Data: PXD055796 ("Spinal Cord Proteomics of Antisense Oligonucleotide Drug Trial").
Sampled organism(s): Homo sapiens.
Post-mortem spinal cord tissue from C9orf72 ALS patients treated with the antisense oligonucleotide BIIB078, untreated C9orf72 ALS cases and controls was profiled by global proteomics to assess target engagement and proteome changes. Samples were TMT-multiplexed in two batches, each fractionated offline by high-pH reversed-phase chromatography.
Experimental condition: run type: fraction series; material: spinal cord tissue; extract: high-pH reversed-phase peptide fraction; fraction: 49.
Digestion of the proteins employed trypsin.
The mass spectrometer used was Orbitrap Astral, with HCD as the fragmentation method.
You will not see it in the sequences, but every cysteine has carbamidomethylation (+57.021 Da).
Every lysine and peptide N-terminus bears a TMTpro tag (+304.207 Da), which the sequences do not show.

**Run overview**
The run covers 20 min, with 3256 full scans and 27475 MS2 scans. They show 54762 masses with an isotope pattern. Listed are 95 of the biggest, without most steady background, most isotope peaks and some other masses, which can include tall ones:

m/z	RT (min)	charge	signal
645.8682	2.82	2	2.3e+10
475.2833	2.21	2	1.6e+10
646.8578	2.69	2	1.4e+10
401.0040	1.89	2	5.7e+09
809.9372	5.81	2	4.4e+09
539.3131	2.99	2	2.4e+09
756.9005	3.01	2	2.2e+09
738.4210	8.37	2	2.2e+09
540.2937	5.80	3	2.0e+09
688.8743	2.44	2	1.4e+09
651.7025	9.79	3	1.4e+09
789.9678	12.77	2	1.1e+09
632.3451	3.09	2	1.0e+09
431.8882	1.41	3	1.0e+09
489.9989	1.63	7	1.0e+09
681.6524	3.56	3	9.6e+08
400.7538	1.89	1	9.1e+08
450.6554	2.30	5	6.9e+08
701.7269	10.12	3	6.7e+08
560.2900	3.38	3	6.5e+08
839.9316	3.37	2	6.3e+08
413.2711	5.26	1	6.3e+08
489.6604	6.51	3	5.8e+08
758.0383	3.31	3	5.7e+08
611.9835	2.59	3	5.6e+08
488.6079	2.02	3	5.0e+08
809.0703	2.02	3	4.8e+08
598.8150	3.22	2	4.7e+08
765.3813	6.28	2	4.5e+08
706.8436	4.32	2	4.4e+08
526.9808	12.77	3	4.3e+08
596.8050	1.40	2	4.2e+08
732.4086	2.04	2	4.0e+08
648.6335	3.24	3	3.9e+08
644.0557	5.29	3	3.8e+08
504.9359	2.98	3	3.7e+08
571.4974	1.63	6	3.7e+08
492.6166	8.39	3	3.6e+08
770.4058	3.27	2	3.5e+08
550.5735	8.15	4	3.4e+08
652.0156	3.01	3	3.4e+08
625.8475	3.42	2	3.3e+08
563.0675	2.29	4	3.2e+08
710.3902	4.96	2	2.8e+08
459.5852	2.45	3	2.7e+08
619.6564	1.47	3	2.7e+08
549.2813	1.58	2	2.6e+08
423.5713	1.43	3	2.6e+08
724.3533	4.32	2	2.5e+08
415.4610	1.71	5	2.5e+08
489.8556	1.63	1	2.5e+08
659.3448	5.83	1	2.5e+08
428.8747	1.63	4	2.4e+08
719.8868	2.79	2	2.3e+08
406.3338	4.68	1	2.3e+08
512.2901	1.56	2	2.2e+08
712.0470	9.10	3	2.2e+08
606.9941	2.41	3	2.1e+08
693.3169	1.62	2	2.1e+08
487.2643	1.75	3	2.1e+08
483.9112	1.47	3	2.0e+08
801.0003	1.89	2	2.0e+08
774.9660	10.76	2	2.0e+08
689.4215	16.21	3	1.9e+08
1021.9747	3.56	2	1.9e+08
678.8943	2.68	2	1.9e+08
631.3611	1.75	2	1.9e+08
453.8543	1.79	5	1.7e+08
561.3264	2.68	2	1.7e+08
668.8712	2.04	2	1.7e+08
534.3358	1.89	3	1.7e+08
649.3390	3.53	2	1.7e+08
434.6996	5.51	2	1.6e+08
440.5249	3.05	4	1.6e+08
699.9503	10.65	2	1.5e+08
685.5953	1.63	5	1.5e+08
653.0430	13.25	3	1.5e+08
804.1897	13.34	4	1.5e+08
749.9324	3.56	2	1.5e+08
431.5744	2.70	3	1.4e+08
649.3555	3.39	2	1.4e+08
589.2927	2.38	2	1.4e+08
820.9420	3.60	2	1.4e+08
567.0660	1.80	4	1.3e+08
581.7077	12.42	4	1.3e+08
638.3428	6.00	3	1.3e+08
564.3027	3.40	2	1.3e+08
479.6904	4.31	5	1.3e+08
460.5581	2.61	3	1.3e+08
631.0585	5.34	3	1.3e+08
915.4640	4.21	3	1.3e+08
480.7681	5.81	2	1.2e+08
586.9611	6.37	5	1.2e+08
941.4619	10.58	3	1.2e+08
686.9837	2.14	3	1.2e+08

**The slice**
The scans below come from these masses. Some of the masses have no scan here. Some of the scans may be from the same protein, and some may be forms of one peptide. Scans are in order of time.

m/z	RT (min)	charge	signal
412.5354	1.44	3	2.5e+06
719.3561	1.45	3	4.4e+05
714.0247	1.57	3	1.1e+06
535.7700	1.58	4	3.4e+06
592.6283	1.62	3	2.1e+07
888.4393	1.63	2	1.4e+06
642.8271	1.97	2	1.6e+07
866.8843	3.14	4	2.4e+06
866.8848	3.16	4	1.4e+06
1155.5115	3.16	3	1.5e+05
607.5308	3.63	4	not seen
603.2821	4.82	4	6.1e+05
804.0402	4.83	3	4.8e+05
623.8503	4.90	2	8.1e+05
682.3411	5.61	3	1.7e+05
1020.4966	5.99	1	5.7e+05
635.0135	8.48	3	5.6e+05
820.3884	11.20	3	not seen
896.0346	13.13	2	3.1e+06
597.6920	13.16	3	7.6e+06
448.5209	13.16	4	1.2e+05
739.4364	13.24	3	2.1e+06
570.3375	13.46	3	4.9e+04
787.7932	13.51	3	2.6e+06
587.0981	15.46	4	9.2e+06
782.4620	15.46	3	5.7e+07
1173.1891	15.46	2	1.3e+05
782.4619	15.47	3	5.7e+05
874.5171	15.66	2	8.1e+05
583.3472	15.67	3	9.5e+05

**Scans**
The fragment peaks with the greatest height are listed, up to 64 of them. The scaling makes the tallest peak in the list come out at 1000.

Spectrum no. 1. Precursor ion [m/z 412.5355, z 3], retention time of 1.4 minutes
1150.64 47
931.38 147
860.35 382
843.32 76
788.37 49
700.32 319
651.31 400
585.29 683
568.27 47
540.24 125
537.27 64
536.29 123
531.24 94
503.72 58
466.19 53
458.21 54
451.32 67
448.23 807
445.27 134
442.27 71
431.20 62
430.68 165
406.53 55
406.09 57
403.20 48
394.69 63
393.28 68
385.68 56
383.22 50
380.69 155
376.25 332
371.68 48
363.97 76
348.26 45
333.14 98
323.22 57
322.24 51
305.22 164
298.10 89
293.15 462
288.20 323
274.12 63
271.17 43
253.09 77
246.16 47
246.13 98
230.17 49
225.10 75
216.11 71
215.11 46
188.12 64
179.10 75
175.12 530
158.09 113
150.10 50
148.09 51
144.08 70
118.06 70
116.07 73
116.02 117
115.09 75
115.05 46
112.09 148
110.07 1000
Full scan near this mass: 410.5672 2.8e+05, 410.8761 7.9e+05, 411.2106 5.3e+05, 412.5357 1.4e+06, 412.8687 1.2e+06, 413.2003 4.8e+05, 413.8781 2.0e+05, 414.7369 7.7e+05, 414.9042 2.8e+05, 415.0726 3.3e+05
Rank 1: ACDHCLR 0.99
Protein: Protein-lysine N-trimethyltransferase SMYD5 (SMYD5, Q6GMV2)
Assigned peaks:
| m/z | ion |
|---|---|
| 175.12 | y(1) |
| 288.20 | y(2) |
| 448.23 | y(3) |
| 585.29 | y(4) |
| 293.15 | y(4)++ |
| 700.32 | y(5) |
| 860.35 | y(6) |
| 430.68 | y(6)++ |
| 376.25 | b(1) |
| 536.29 | b(2) |
| 651.31 | b(3) |
| 788.37 | b(4) |
| 394.69 | b(4)++ |
| 531.24 | b(6)++ |
| 158.09 | y(1)-NH3 |
| 271.17 | y(2)-NH3 |
| 431.20 | y(3)-NH3 |
| 568.27 | y(4)-NH3 |
| 843.32 | y(6)-NH3 |
| 385.68 | b(4)-H2O++ |
| 348.26 | a(1) |
| 406.53 | precursor-H2O+++ |
| 225.10 | int DH-CO |
| 246.13 | int CL-CO |
| 253.09 | int DH |
| 274.12 | int CL |
| 298.10 | int HC |
| 110.07 | immonium H |
| 112.09 | immonium R-NH3 |
| 305.22 | cleaved tag |

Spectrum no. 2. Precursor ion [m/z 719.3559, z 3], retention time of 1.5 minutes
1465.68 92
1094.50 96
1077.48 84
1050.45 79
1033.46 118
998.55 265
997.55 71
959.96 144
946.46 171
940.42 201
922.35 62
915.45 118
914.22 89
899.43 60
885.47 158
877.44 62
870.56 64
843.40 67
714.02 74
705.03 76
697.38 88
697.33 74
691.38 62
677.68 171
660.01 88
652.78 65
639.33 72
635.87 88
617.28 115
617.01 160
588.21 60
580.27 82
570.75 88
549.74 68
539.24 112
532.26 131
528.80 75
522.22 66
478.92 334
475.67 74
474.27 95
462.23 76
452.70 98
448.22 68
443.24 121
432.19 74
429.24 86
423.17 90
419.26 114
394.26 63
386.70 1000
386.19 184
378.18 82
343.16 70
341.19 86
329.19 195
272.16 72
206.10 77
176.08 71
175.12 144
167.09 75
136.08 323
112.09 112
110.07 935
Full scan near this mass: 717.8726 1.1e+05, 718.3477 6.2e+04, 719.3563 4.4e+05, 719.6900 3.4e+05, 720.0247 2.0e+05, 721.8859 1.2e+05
Rank 1: not identified

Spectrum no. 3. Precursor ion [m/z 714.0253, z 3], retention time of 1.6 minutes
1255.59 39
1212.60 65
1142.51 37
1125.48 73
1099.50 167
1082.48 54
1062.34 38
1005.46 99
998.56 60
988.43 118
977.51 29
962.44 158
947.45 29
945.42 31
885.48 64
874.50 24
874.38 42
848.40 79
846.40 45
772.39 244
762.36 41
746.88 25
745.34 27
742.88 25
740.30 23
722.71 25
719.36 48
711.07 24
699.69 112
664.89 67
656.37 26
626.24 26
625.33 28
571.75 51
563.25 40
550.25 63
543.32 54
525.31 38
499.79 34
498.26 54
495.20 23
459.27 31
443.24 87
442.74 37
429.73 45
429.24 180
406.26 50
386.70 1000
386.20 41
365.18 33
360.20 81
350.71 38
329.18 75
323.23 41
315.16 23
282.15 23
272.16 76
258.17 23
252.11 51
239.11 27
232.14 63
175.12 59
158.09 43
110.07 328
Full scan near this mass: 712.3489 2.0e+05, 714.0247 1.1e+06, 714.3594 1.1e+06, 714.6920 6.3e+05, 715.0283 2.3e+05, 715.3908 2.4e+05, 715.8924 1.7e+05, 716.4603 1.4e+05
Rank 1: THNDIIHNENMR[Deamidated]QGR 0.85; or other 0.15
Protein: Ezrin (EZR, P15311)
Assigned peaks:
| m/z | ion |
|---|---|
| 175.12 | y(1) |
| 232.14 | y(2) |
| 360.20 | y(3) |
| 762.36 | y(6) |
| 1005.46 | y(8) |
| 1142.51 | y(9) |
| 571.75 | y(9)++ |
| 1255.59 | y(10) |
| 406.26 | b(1) |
| 543.32 | b(2) |
| 272.16 | b(2)++ |
| 329.18 | b(3)++ |
| 772.39 | b(4) |
| 386.70 | b(4)++ |
| 885.48 | b(5) |
| 443.24 | b(5)++ |
| 998.56 | b(6) |
| 499.79 | b(6)++ |
| 625.33 | b(8)++ |
| 746.88 | b(10)++ |
| 158.09 | y(1)-NH3 |
| 745.34 | y(6)-NH3 |
| 874.38 | y(7)-NH3 |
| 988.43 | y(8)-NH3 |
| 1125.48 | y(9)-NH3 |
| 563.25 | y(9)-NH3++ |
| 525.31 | b(2)-H2O |
| 252.11 | int HN |
| 495.20 | int HNEN |
| 110.07 | immonium H |

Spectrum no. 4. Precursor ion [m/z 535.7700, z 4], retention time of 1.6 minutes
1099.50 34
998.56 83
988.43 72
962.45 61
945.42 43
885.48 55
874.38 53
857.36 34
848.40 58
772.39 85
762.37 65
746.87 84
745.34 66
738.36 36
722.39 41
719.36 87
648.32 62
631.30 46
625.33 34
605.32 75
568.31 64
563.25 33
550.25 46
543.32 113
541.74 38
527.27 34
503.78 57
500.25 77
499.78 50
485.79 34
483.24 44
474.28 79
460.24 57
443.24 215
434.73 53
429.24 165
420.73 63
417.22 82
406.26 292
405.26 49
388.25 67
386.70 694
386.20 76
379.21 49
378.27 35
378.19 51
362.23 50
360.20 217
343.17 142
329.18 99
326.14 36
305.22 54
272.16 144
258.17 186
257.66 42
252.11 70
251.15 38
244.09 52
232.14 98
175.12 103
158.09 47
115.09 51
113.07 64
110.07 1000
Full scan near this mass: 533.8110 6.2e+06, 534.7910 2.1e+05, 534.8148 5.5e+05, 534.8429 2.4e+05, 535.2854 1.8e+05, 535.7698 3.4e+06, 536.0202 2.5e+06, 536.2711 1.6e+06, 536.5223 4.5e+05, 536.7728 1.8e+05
Same neutral mass as scan 3, at another charge and at about the same time. The peaks in common include scan 3's b(6), b(6)++, b(8)++, b(10)++, y(1), y(2), y(3) and y(6).
Rank 1: THNDIIHNENMR[Deamidated]QGR 0.90
Protein: Ezrin (EZR, P15311)
Assigned peaks:
| m/z | ion |
|---|---|
| 175.12 | y(1) |
| 232.14 | y(2) |
| 360.20 | y(3) |
| 648.32 | y(5) |
| 762.37 | y(6) |
| 406.26 | b(1) |
| 543.32 | b(2) |
| 272.16 | b(2)++ |
| 329.18 | b(3)++ |
| 772.39 | b(4) |
| 386.70 | b(4)++ |
| 885.48 | b(5) |
| 443.24 | b(5)++ |
| 998.56 | b(6) |
| 499.78 | b(6)++ |
| 568.31 | b(7)++ |
| 379.21 | b(7)+++ |
| 625.33 | b(8)++ |
| 417.22 | b(8)+++ |
| 460.24 | b(9)+++ |
| 746.87 | b(10)++ |
| 158.09 | y(1)-NH3 |
| 343.17 | y(3)-NH3 |
| 500.25 | y(4)-NH3 |
| 631.30 | y(5)-NH3 |
| 745.34 | y(6)-NH3 |
| 874.38 | y(7)-NH3 |
| 988.43 | y(8)-NH3 |
| 563.25 | y(9)-NH3++ |
| 378.19 | b(4)-NH3++ |
| 434.73 | b(5)-NH3++ |
| 738.36 | b(10)-NH3++ |
| 378.27 | a(1) |
| 244.09 | int NE |
| 251.15 | int IH |
| 252.11 | int HN |
| 110.07 | immonium H |
| 305.22 | cleaved tag |

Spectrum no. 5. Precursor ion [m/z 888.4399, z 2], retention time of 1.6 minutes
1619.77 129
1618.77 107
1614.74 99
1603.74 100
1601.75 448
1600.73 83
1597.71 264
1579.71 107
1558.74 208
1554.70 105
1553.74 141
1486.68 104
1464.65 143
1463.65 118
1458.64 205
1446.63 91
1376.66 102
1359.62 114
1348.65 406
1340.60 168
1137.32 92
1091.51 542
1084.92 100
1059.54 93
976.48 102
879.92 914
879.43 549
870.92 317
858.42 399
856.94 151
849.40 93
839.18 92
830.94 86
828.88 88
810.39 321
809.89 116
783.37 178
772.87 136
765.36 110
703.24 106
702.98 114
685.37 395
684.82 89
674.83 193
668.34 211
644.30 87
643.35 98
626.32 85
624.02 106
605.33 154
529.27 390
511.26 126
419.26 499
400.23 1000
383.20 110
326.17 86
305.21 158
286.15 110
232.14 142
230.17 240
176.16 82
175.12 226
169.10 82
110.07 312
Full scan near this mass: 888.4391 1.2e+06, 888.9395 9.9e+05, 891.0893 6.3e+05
Rank 1: NWGGQEDREPAGR 0.99
Protein: Pre-B-cell leukemia transcription factor-interacting protein 1 (PBXIP1, Q96AQ6)
Assigned peaks:
| m/z | ion |
|---|---|
| 175.12 | y(1) |
| 232.14 | y(2) |
| 400.23 | y(4) |
| 529.27 | y(5) |
| 685.37 | y(6) |
| 419.26 | b(1) |
| 605.33 | b(2) |
| 976.48 | b(6) |
| 1091.51 | b(7) |
| 1376.66 | b(9) |
| 772.87 | b(11)++ |
| 1601.75 | b(12) |
| 286.15 | y(3)-NH3 |
| 383.20 | y(4)-NH3 |
| 511.26 | y(5)-H2O |
| 668.34 | y(6)-NH3 |
| 783.37 | y(7)-NH3 |
| 1340.60 | y(12)-NH3 |
| 1359.62 | b(9)-NH3 |
| 1348.65 | a(9) |
| 879.43 | precursor-H2O++ |
| 879.92 | precursor-NH3++ |
| 305.21 | cleaved tag |

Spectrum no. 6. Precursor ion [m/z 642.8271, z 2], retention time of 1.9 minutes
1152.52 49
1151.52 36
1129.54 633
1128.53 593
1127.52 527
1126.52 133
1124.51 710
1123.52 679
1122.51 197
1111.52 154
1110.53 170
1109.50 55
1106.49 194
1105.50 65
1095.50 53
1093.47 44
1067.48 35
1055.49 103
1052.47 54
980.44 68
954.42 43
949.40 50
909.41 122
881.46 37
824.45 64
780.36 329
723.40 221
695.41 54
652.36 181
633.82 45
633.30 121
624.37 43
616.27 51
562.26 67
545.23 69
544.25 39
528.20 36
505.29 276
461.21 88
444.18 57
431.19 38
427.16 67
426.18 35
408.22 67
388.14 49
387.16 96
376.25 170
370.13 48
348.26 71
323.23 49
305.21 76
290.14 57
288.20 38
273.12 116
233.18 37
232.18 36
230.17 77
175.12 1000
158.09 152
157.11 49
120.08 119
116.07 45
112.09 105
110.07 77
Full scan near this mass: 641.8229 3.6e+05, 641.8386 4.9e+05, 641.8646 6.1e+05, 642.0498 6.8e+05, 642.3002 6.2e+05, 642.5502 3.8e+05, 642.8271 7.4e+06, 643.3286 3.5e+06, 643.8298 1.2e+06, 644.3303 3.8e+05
Rank 1: AEFATGNDR 0.99
Protein: 14-3-3 protein epsilon (YWHAE, P62258)
Assigned peaks:
| m/z | ion |
|---|---|
| 175.12 | y(1) |
| 290.14 | y(2) |
| 461.21 | y(4) |
| 562.26 | y(5) |
| 633.30 | y(6) |
| 780.36 | y(7) |
| 909.41 | y(8) |
| 376.25 | b(1) |
| 505.29 | b(2) |
| 652.36 | b(3) |
| 723.40 | b(4) |
| 824.45 | b(5) |
| 881.46 | b(6) |
| 1110.53 | b(8) |
| 157.11 | y(1)-H2O |
| 158.09 | y(1)-NH3 |
| 273.12 | y(2)-NH3 |
| 387.16 | y(3)-NH3 |
| 444.18 | y(4)-NH3 |
| 544.25 | y(5)-H2O |
| 545.23 | y(5)-NH3 |
| 616.27 | y(6)-NH3 |
| 348.26 | a(1) |
| 624.37 | a(3) |
| 695.41 | a(4) |
| 633.82 | precursor-H2O++ |
| 388.14 | int TGND |
| 112.09 | immonium R-NH3 |
| 120.08 | immonium F |
| 305.21 | cleaved tag |

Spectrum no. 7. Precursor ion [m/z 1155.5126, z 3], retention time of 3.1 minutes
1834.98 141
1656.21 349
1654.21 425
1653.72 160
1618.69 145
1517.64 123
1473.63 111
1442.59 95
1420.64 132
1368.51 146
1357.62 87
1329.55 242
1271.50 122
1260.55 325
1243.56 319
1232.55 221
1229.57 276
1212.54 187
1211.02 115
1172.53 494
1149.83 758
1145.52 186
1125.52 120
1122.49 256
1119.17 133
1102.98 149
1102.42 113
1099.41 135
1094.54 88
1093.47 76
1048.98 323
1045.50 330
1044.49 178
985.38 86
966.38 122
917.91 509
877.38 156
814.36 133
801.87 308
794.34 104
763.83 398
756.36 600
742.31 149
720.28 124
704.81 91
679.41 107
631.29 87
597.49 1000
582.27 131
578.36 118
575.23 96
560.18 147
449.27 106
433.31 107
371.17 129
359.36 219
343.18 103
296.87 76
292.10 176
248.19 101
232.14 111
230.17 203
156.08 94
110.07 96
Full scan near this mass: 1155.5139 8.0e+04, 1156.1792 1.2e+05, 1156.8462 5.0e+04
Rank 1: GSGVGECGDHPCLPNPCHGGAPCQNLEAGR 0.90
Protein: Agrin (AGRN, O00468)
Assigned peaks:
| m/z | ion |
|---|---|
| 232.14 | y(2) |
| 1044.49 | y(9) |
| 1172.53 | y(11) |
| 1229.57 | y(12) |
| 763.83 | y(14)++ |
| 917.91 | y(17)++ |
| 1102.98 | y(20)++ |
| 449.27 | b(2) |
| 1260.55 | b(10) |
| 1357.62 | b(11) |
| 1517.64 | b(12) |
| 1211.02 | b(21)++ |
| 1212.54 | y(12)-NH3 |
| 1232.55 | a(10) |
| 1149.83 | precursor-NH3+++ |
| 371.17 | int PCL |
| 582.27 | int PCLPN |
| 742.31 | int PCQNLE |
| 110.07 | immonium H |

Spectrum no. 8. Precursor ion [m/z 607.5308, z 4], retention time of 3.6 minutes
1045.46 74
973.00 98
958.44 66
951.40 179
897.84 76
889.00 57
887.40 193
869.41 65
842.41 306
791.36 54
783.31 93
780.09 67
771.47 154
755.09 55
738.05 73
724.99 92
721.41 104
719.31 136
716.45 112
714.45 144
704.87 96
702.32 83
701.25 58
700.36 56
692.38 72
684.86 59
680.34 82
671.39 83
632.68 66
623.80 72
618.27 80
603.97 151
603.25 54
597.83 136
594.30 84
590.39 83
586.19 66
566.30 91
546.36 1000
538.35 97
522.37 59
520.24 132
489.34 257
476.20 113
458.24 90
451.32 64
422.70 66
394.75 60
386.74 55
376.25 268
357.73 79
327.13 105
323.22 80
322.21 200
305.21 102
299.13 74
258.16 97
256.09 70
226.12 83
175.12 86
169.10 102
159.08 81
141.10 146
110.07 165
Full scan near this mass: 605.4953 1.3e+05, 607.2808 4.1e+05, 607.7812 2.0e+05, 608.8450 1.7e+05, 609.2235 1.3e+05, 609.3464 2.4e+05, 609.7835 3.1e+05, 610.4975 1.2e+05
Rank 1: ALGPAGCEADASAPATCAEM[Oxidation]R at M+1 0.90
Protein: Agrin (AGRN, O00468)
Assigned peaks:
| m/z | ion |
|---|---|
| 175.12 | y(1) |
| 783.31 | y(6) |
| 951.40 | y(8) |
| 476.20 | y(8)++ |
| 376.25 | b(1) |
| 489.34 | b(2) |
| 546.36 | b(3) |
| 714.45 | b(5) |
| 771.47 | b(6) |
| 258.16 | y(2)-CH4SO |
| 618.27 | y(5)-CH4SO |
| 719.31 | y(6)-CH4SO |
| 887.40 | y(8)-CH4SO |
| 958.44 | y(9)-CH4SO |
| 226.12 | int GPA |
| 305.21 | cleaved tag |

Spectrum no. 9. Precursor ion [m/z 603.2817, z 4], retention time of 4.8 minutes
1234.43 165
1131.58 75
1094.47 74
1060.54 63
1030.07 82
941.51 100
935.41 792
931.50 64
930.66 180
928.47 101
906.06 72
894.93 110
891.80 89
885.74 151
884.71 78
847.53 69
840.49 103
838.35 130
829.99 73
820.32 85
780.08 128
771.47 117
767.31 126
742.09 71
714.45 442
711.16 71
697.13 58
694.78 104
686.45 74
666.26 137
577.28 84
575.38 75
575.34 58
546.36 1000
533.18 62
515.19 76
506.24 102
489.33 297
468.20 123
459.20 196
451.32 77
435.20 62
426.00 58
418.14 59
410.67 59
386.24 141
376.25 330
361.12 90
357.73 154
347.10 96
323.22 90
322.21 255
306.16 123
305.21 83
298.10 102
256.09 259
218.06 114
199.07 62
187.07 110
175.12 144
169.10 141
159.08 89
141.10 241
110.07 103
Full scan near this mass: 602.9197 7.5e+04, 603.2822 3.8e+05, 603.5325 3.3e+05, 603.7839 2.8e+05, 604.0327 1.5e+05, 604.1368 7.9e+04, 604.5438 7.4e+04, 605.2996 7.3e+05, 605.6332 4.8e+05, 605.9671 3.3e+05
Rank 1: ALGPAGCEADASAPATCAEMR 0.99
Protein: Agrin (AGRN, O00468)
Assigned peaks:
| m/z | ion |
|---|---|
| 175.12 | y(1) |
| 306.16 | y(2) |
| 435.20 | y(3) |
| 506.24 | y(4) |
| 666.26 | y(5) |
| 767.31 | y(6) |
| 838.35 | y(7) |
| 935.41 | y(8) |
| 468.20 | y(8)++ |
| 820.32 | y(15)++ |
| 376.25 | b(1) |
| 489.33 | b(2) |
| 546.36 | b(3) |
| 714.45 | b(5) |
| 771.47 | b(6) |
| 931.50 | b(7) |
| 1060.54 | b(8) |
| 1131.58 | b(9) |
| 410.67 | y(7)-H2O++ |
| 459.20 | y(8)-H2O++ |
| 686.45 | a(5) |
| 141.10 | int PA-CO |
| 159.08 | int AS |
| 169.10 | int PA |
| 187.07 | int AD |
| 218.06 | int GC |
| 347.10 | int GCE |
| 418.14 | int AGCE |
| 515.19 | int PAGCE |
| 305.21 | cleaved tag |

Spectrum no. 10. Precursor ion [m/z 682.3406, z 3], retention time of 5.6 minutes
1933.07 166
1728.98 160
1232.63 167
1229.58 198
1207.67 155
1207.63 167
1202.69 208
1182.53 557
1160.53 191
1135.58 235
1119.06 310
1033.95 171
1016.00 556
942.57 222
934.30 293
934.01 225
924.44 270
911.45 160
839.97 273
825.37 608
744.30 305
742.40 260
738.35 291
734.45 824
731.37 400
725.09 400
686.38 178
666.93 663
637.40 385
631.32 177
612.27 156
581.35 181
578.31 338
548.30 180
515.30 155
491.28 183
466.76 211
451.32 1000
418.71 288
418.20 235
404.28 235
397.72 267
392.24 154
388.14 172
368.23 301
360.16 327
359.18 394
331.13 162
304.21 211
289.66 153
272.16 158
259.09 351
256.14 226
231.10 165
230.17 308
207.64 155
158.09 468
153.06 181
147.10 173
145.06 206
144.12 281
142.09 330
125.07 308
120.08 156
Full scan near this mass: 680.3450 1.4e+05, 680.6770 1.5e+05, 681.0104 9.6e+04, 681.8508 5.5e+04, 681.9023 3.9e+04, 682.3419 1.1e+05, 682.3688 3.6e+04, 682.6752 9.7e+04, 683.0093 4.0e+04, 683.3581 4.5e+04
Rank 1: SADCSVEEEPWK 0.99
Protein: Excitatory amino acid transporter 2 (SLC1A2, P43004)
Assigned peaks:
| m/z | ion |
|---|---|
| 451.32 | y(1) |
| 637.40 | y(2) |
| 734.45 | y(3) |
| 392.24 | b(1) |
| 578.31 | b(3) |
| 738.35 | b(4) |
| 825.37 | b(5) |
| 924.44 | b(6) |
| 1182.53 | b(8) |

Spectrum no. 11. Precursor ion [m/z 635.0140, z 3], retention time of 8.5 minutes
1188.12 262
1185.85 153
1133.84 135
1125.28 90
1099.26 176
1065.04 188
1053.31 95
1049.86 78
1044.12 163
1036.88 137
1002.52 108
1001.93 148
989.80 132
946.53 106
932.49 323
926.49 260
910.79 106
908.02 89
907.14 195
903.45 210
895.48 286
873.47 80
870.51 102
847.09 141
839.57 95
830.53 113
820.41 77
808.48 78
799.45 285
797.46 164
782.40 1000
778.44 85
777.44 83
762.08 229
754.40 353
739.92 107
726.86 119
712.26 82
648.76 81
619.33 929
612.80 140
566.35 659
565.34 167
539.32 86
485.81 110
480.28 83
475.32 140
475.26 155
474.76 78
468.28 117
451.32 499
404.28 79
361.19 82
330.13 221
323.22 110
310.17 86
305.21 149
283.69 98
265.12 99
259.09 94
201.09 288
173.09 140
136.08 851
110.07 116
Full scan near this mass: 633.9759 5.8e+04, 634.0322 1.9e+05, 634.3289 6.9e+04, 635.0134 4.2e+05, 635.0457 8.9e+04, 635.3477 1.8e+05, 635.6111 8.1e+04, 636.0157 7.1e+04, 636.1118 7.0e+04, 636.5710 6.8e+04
Rank 1: EANYIAEELDK 0.99
Protein: Kinesin-like protein KIF13B (KIF13B, Q9NQT8)
Assigned peaks:
| m/z | ion |
|---|---|
| 451.32 | y(1) |
| 566.35 | y(2) |
| 808.48 | y(4) |
| 619.33 | b(3) |
| 782.40 | b(4) |
| 895.48 | b(5) |
| 754.40 | a(4) |
| 330.13 | int AEE |
| 136.08 | immonium Y |
| 305.21 | cleaved tag |

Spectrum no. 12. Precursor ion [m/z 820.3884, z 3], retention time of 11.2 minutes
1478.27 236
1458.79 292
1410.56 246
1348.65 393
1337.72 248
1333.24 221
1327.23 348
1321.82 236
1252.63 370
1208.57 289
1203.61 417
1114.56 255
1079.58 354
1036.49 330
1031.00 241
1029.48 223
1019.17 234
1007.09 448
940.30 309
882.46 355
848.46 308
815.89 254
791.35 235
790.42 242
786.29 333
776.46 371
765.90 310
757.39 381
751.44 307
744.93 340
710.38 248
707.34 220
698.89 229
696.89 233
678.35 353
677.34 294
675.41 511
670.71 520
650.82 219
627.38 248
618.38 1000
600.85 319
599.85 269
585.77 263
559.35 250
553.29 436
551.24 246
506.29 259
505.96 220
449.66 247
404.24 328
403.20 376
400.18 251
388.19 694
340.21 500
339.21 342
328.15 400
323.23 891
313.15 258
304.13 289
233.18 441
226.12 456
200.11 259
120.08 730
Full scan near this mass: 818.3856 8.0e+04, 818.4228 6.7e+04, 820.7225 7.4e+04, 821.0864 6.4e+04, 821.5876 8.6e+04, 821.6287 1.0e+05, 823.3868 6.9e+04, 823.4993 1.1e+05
Rank 1: ELAGTMDGEGTLFQTESPQSG 0.75; or other 0.25
Protein: Pre-B-cell leukemia transcription factor-interacting protein 1 (PBXIP1, Q96AQ6), if the peptide is right
Assigned peaks:
| m/z | ion |
|---|---|
| 388.19 | y(4) |
| 618.38 | b(3) |
| 675.41 | b(4) |
| 776.46 | b(5) |
| 1208.57 | b(9) |
| 1348.65 | b(11)-H2O |
| 120.08 | immonium F |

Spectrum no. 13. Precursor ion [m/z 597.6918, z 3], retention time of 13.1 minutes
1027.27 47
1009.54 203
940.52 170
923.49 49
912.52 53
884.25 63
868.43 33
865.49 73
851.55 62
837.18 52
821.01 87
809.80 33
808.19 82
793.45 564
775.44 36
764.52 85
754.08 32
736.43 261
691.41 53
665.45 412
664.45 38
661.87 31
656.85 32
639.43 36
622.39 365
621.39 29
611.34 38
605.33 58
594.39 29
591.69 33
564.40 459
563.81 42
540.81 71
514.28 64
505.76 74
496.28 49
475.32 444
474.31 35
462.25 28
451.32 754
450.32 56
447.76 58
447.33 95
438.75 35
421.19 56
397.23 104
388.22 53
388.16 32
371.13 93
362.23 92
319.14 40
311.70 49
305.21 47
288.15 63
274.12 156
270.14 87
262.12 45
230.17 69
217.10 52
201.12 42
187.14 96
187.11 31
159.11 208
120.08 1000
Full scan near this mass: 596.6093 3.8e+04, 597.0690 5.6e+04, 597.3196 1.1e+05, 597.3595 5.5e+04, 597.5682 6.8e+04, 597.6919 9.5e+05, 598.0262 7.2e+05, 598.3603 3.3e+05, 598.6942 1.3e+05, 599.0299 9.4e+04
Rank 1: GIFNGFSVTLK 0.99
Protein: Solute carrier family 25 member 3 (SLC25A3, Q00325)
Assigned peaks:
| m/z | ion |
|---|---|
| 451.32 | y(1) |
| 564.40 | y(2) |
| 665.45 | y(3) |
| 764.52 | y(4) |
| 851.55 | y(5) |
| 362.23 | b(1) |
| 475.32 | b(2) |
| 622.39 | b(3) |
| 736.43 | b(4) |
| 793.45 | b(5) |
| 940.52 | b(6) |
| 775.44 | b(5)-H2O |
| 923.49 | b(6)-NH3 |
| 1009.54 | b(7)-H2O |
| 447.33 | a(2) |
| 594.39 | a(3) |
| 912.52 | a(6) |
| 591.69 | precursor-H2O+++ |
| 159.11 | int SV-CO |
| 187.11 | int SV |
| 201.12 | int VT |
| 262.12 | int FN |
| 270.14 | int SVT-H2O |
| 288.15 | int SVT |
| 319.14 | int FNG |
| 120.08 | immonium F |
| 305.21 | cleaved tag |

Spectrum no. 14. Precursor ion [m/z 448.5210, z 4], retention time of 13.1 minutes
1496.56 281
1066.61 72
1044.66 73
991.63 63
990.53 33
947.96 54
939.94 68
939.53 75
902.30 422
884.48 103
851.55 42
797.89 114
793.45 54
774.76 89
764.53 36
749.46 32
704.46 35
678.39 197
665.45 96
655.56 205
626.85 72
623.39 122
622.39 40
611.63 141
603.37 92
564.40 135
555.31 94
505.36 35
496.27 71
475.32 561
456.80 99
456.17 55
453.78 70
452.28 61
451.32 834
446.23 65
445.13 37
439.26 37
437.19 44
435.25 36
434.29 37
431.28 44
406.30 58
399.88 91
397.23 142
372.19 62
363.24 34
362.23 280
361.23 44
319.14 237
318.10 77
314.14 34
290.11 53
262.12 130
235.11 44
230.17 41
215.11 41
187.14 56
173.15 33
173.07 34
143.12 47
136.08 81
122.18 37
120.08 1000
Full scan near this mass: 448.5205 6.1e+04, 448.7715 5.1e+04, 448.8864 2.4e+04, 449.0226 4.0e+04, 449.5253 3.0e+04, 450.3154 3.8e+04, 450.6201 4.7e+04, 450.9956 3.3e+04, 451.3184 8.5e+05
Same neutral mass as scan 13, in a different charge state and at about the same time. Recurring here: that scan's b(2), b(3), b(5), y(1), y(2), y(3), y(4) and y(5).
Rank 1: GIFNGFSVTLK 0.99
Protein: Solute carrier family 25 member 3 (SLC25A3, Q00325)
Assigned peaks:
| m/z | ion |
|---|---|
| 451.32 | y(1) |
| 564.40 | y(2) |
| 665.45 | y(3) |
| 764.53 | y(4) |
| 851.55 | y(5) |
| 362.23 | b(1) |
| 475.32 | b(2) |
| 622.39 | b(3) |
| 793.45 | b(5) |
| 434.29 | y(1)-NH3 |
| 319.14 | int FNG |
| 120.08 | immonium F |

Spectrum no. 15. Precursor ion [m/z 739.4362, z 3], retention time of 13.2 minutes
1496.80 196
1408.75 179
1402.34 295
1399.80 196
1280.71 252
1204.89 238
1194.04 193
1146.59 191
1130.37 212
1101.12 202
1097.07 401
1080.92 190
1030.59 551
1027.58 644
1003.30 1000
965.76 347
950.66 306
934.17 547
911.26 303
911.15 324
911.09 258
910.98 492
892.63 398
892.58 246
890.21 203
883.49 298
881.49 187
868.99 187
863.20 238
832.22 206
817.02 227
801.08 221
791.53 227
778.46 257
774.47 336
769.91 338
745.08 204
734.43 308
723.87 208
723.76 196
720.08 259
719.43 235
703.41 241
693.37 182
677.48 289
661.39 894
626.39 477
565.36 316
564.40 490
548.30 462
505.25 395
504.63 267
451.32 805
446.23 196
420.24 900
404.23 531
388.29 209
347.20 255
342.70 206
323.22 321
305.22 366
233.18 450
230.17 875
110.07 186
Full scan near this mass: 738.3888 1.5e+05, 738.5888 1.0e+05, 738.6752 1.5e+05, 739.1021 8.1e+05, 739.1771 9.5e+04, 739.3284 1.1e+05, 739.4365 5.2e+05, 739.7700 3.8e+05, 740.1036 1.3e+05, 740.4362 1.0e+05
Rank 1: unidentified

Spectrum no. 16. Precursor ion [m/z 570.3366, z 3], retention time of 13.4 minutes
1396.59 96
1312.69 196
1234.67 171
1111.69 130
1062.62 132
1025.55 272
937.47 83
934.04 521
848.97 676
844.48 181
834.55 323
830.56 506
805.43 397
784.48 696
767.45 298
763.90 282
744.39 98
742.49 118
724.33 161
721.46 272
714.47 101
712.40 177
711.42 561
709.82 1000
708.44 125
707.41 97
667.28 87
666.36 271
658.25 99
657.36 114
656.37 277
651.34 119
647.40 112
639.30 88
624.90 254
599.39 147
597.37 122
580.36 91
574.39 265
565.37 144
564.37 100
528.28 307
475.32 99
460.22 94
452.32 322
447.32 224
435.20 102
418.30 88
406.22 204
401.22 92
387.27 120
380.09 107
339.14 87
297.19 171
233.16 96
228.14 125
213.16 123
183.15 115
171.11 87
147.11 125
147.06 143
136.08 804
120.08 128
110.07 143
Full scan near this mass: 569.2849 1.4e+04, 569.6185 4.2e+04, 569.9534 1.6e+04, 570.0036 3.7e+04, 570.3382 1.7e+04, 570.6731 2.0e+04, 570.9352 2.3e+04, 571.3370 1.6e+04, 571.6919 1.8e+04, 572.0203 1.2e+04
Rank 1: no peptide assigned

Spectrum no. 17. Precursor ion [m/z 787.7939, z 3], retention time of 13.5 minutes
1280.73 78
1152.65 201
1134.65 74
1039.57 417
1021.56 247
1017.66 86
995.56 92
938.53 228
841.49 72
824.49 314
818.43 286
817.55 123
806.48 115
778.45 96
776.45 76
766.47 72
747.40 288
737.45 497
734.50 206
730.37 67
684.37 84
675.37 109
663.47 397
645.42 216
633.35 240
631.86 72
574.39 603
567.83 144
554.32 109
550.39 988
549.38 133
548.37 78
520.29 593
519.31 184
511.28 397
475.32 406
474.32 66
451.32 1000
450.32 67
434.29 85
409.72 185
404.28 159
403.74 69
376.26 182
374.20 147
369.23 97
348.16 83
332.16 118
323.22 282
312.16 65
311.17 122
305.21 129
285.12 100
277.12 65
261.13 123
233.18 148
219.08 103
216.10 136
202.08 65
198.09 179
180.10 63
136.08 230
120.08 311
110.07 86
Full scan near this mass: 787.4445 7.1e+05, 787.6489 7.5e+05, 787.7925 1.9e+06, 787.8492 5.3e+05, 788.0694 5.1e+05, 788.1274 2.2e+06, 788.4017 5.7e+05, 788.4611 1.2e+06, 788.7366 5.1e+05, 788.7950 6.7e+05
Rank 1: AVVYSNTIQSIM[Oxidation]AIVK 0.99
Protein: Guanine nucleotide-binding protein G(i) subunit alpha-2 (GNAI2, P04899)
Assigned peaks:
| m/z | ion |
|---|---|
| 451.32 | y(1) |
| 550.39 | y(2) |
| 663.47 | y(3) |
| 734.50 | y(4) |
| 376.26 | b(1) |
| 475.32 | b(2) |
| 574.39 | b(3) |
| 737.45 | b(4) |
| 824.49 | b(5) |
| 938.53 | b(6) |
| 1039.57 | b(7) |
| 1152.65 | b(8) |
| 1280.73 | b(9) |
| 434.29 | y(1)-NH3 |
| 817.55 | y(5)-CH4SO |
| 1017.66 | y(7)-CH4SO |
| 806.48 | b(5)-H2O |
| 1021.56 | b(7)-H2O |
| 1134.65 | b(8)-H2O |
| 198.09 | int NT-H2O |
| 202.08 | int SN |
| 216.10 | int NT |
| 219.08 | int M[Oxidation]A |
| 261.13 | int IM[Oxidation] |
| 332.16 | int IM[Oxidation]A |
| 348.16 | int SIM[Oxidation] |
| 136.08 | immonium Y |
| 305.21 | cleaved tag |

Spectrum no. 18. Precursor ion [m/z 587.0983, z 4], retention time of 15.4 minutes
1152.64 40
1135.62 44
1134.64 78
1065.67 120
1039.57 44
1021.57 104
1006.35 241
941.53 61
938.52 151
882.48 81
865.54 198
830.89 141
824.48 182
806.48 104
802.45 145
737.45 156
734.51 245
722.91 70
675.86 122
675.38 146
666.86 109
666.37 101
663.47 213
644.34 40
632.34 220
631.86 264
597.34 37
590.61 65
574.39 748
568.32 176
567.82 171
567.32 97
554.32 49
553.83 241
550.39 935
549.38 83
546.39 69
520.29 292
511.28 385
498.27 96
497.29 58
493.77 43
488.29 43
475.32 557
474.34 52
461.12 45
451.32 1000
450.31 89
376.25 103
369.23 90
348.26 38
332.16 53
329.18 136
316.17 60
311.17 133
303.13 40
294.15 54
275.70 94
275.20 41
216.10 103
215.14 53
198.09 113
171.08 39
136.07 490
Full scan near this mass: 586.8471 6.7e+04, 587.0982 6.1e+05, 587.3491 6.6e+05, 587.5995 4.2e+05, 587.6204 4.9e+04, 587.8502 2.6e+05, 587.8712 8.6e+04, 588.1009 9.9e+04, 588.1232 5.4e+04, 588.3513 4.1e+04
Against scan 17, this peptide measures about 16.00 Da lighter. Recurring here: scan 17's b(5), b(6), b(7), b(8), y(1), y(2), y(3) and y(4).
Rank 1: AVVYSNTIQSIMAIVK 0.99
Protein: Guanine nucleotide-binding protein G(i) subunit alpha-2 (GNAI2, P04899)
Assigned peaks:
| m/z | ion |
|---|---|
| 451.32 | y(1) |
| 550.39 | y(2) |
| 275.70 | y(2)++ |
| 663.47 | y(3) |
| 734.51 | y(4) |
| 865.54 | y(5) |
| 1065.67 | y(7) |
| 376.25 | b(1) |
| 475.32 | b(2) |
| 574.39 | b(3) |
| 737.45 | b(4) |
| 824.48 | b(5) |
| 938.52 | b(6) |
| 1039.57 | b(7) |
| 1152.64 | b(8) |
| 806.48 | b(5)-H2O |
| 1021.57 | b(7)-H2O |
| 1134.64 | b(8)-H2O |
| 1135.62 | b(8)-NH3 |
| 348.26 | a(1) |
| 546.39 | a(3) |
| 198.09 | int NT-H2O |
| 215.14 | int TI |
| 216.10 | int NT |
| 303.13 | int SNT |
| 311.17 | int NTI-H2O |
| 316.17 | int IMA |
| 329.18 | int NTI |
| 332.16 | int SIM |
| 136.07 | immonium Y |

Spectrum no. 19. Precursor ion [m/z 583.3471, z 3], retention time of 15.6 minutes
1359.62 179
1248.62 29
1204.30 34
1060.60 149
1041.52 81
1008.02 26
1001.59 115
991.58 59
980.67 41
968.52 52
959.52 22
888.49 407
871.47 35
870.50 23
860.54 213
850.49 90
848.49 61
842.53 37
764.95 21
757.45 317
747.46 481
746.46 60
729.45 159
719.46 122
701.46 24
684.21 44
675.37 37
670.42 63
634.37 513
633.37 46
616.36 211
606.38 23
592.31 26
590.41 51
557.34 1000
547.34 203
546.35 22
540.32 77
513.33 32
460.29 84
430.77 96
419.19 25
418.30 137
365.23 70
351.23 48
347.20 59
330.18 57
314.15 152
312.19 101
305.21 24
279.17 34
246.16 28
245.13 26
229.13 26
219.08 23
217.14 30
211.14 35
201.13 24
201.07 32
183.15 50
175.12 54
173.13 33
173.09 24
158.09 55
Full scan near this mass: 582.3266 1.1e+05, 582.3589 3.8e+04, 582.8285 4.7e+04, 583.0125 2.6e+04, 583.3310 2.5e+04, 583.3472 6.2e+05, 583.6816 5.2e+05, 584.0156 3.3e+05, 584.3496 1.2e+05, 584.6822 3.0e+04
Rank 1: IESILMSLPLTAR 0.99
Protein: Oxygen-dependent coproporphyrinogen-III oxidase, mitochondrial (CPOX, P36551)
Assigned peaks:
| m/z | ion |
|---|---|
| 175.12 | y(1) |
| 246.16 | y(2) |
| 347.20 | y(3) |
| 460.29 | y(4) |
| 557.34 | y(5) |
| 279.17 | y(5)++ |
| 670.42 | y(6) |
| 757.45 | y(7) |
| 888.49 | y(8) |
| 1001.59 | y(9) |
| 418.30 | b(1) |
| 547.34 | b(2) |
| 634.37 | b(3) |
| 747.46 | b(4) |
| 860.54 | b(5) |
| 991.58 | b(6) |
| 158.09 | y(1)-NH3 |
| 229.13 | y(2)-NH3 |
| 330.18 | y(3)-NH3 |
| 540.32 | y(5)-NH3 |
| 871.47 | y(8)-NH3 |
| 616.36 | b(3)-H2O |
| 729.45 | b(4)-H2O |
| 842.53 | b(5)-H2O |
| 1060.60 | b(7)-H2O |
| 606.38 | a(3) |
| 719.46 | a(4) |
| 173.09 | int TA |
| 183.15 | int LP-CO |
| 201.07 | int MS-H2O |
| 211.14 | int LP |
| 219.08 | int MS |
| 312.19 | int PLT |
| 305.21 | cleaved tag |

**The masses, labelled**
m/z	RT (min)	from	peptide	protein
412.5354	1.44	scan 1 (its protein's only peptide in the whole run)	ACDHCLR	SMYD5 (rests on one peptide)
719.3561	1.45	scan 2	unassigned	-
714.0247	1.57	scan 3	THNDIIHNENMR[Deamidated]QGR	EZR
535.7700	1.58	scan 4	THNDIIHNENMR[Deamidated]QGR	EZR
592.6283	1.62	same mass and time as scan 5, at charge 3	NWGGQEDREPAGR	PBXIP1
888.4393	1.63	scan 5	NWGGQEDREPAGR	PBXIP1
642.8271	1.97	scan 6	AEFATGNDR	YWHAE
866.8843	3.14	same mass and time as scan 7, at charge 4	GSGVGECGDHPCLPNPCHGGAPCQNLEAGR	AGRN
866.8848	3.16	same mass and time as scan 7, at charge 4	GSGVGECGDHPCLPNPCHGGAPCQNLEAGR	AGRN
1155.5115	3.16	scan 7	GSGVGECGDHPCLPNPCHGGAPCQNLEAGR	AGRN
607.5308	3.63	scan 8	ALGPAGCEADASAPATCAEM[Oxidation]R at M+1	AGRN
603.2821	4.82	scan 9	ALGPAGCEADASAPATCAEMR	AGRN
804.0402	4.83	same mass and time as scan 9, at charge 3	ALGPAGCEADASAPATCAEMR	AGRN
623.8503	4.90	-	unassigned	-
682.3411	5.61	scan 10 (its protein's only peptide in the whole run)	SADCSVEEEPWK	SLC1A2 (rests on one peptide)
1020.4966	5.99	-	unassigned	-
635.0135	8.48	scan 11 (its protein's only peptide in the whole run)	EANYIAEELDK	KIF13B (rests on one peptide)
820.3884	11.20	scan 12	ELAGTMDGEGTLFQTESPQSG (uncertain)	PBXIP1, if the peptide is right
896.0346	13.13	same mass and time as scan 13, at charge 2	GIFNGFSVTLK	SLC25A3
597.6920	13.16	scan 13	GIFNGFSVTLK	SLC25A3
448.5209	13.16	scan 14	GIFNGFSVTLK	SLC25A3
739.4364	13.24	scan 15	unassigned	-
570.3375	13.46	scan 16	unassigned	-
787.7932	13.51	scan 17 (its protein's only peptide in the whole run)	AVVYSNTIQSIM[Oxidation]AIVK	GNAI2 (rests on one peptide)
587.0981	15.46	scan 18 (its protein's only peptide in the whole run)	AVVYSNTIQSIMAIVK	GNAI2 (rests on one peptide)
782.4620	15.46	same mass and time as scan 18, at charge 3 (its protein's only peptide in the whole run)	AVVYSNTIQSIMAIVK	GNAI2 (rests on one peptide)
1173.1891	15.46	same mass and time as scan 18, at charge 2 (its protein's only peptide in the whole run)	AVVYSNTIQSIMAIVK	GNAI2 (rests on one peptide)
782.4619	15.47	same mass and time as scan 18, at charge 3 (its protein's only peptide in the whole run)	AVVYSNTIQSIMAIVK	GNAI2 (rests on one peptide)
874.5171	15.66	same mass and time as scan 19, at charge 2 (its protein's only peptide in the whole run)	IESILMSLPLTAR	CPOX (rests on one peptide)
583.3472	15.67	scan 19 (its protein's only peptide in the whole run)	IESILMSLPLTAR	CPOX (rests on one peptide)

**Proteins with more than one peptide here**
- Scans 7, 8 and 9: 2 peptides of Agrin (AGRN, O00468). These scans cover residues 885-905 and 1542-1571 of its 2068 residues.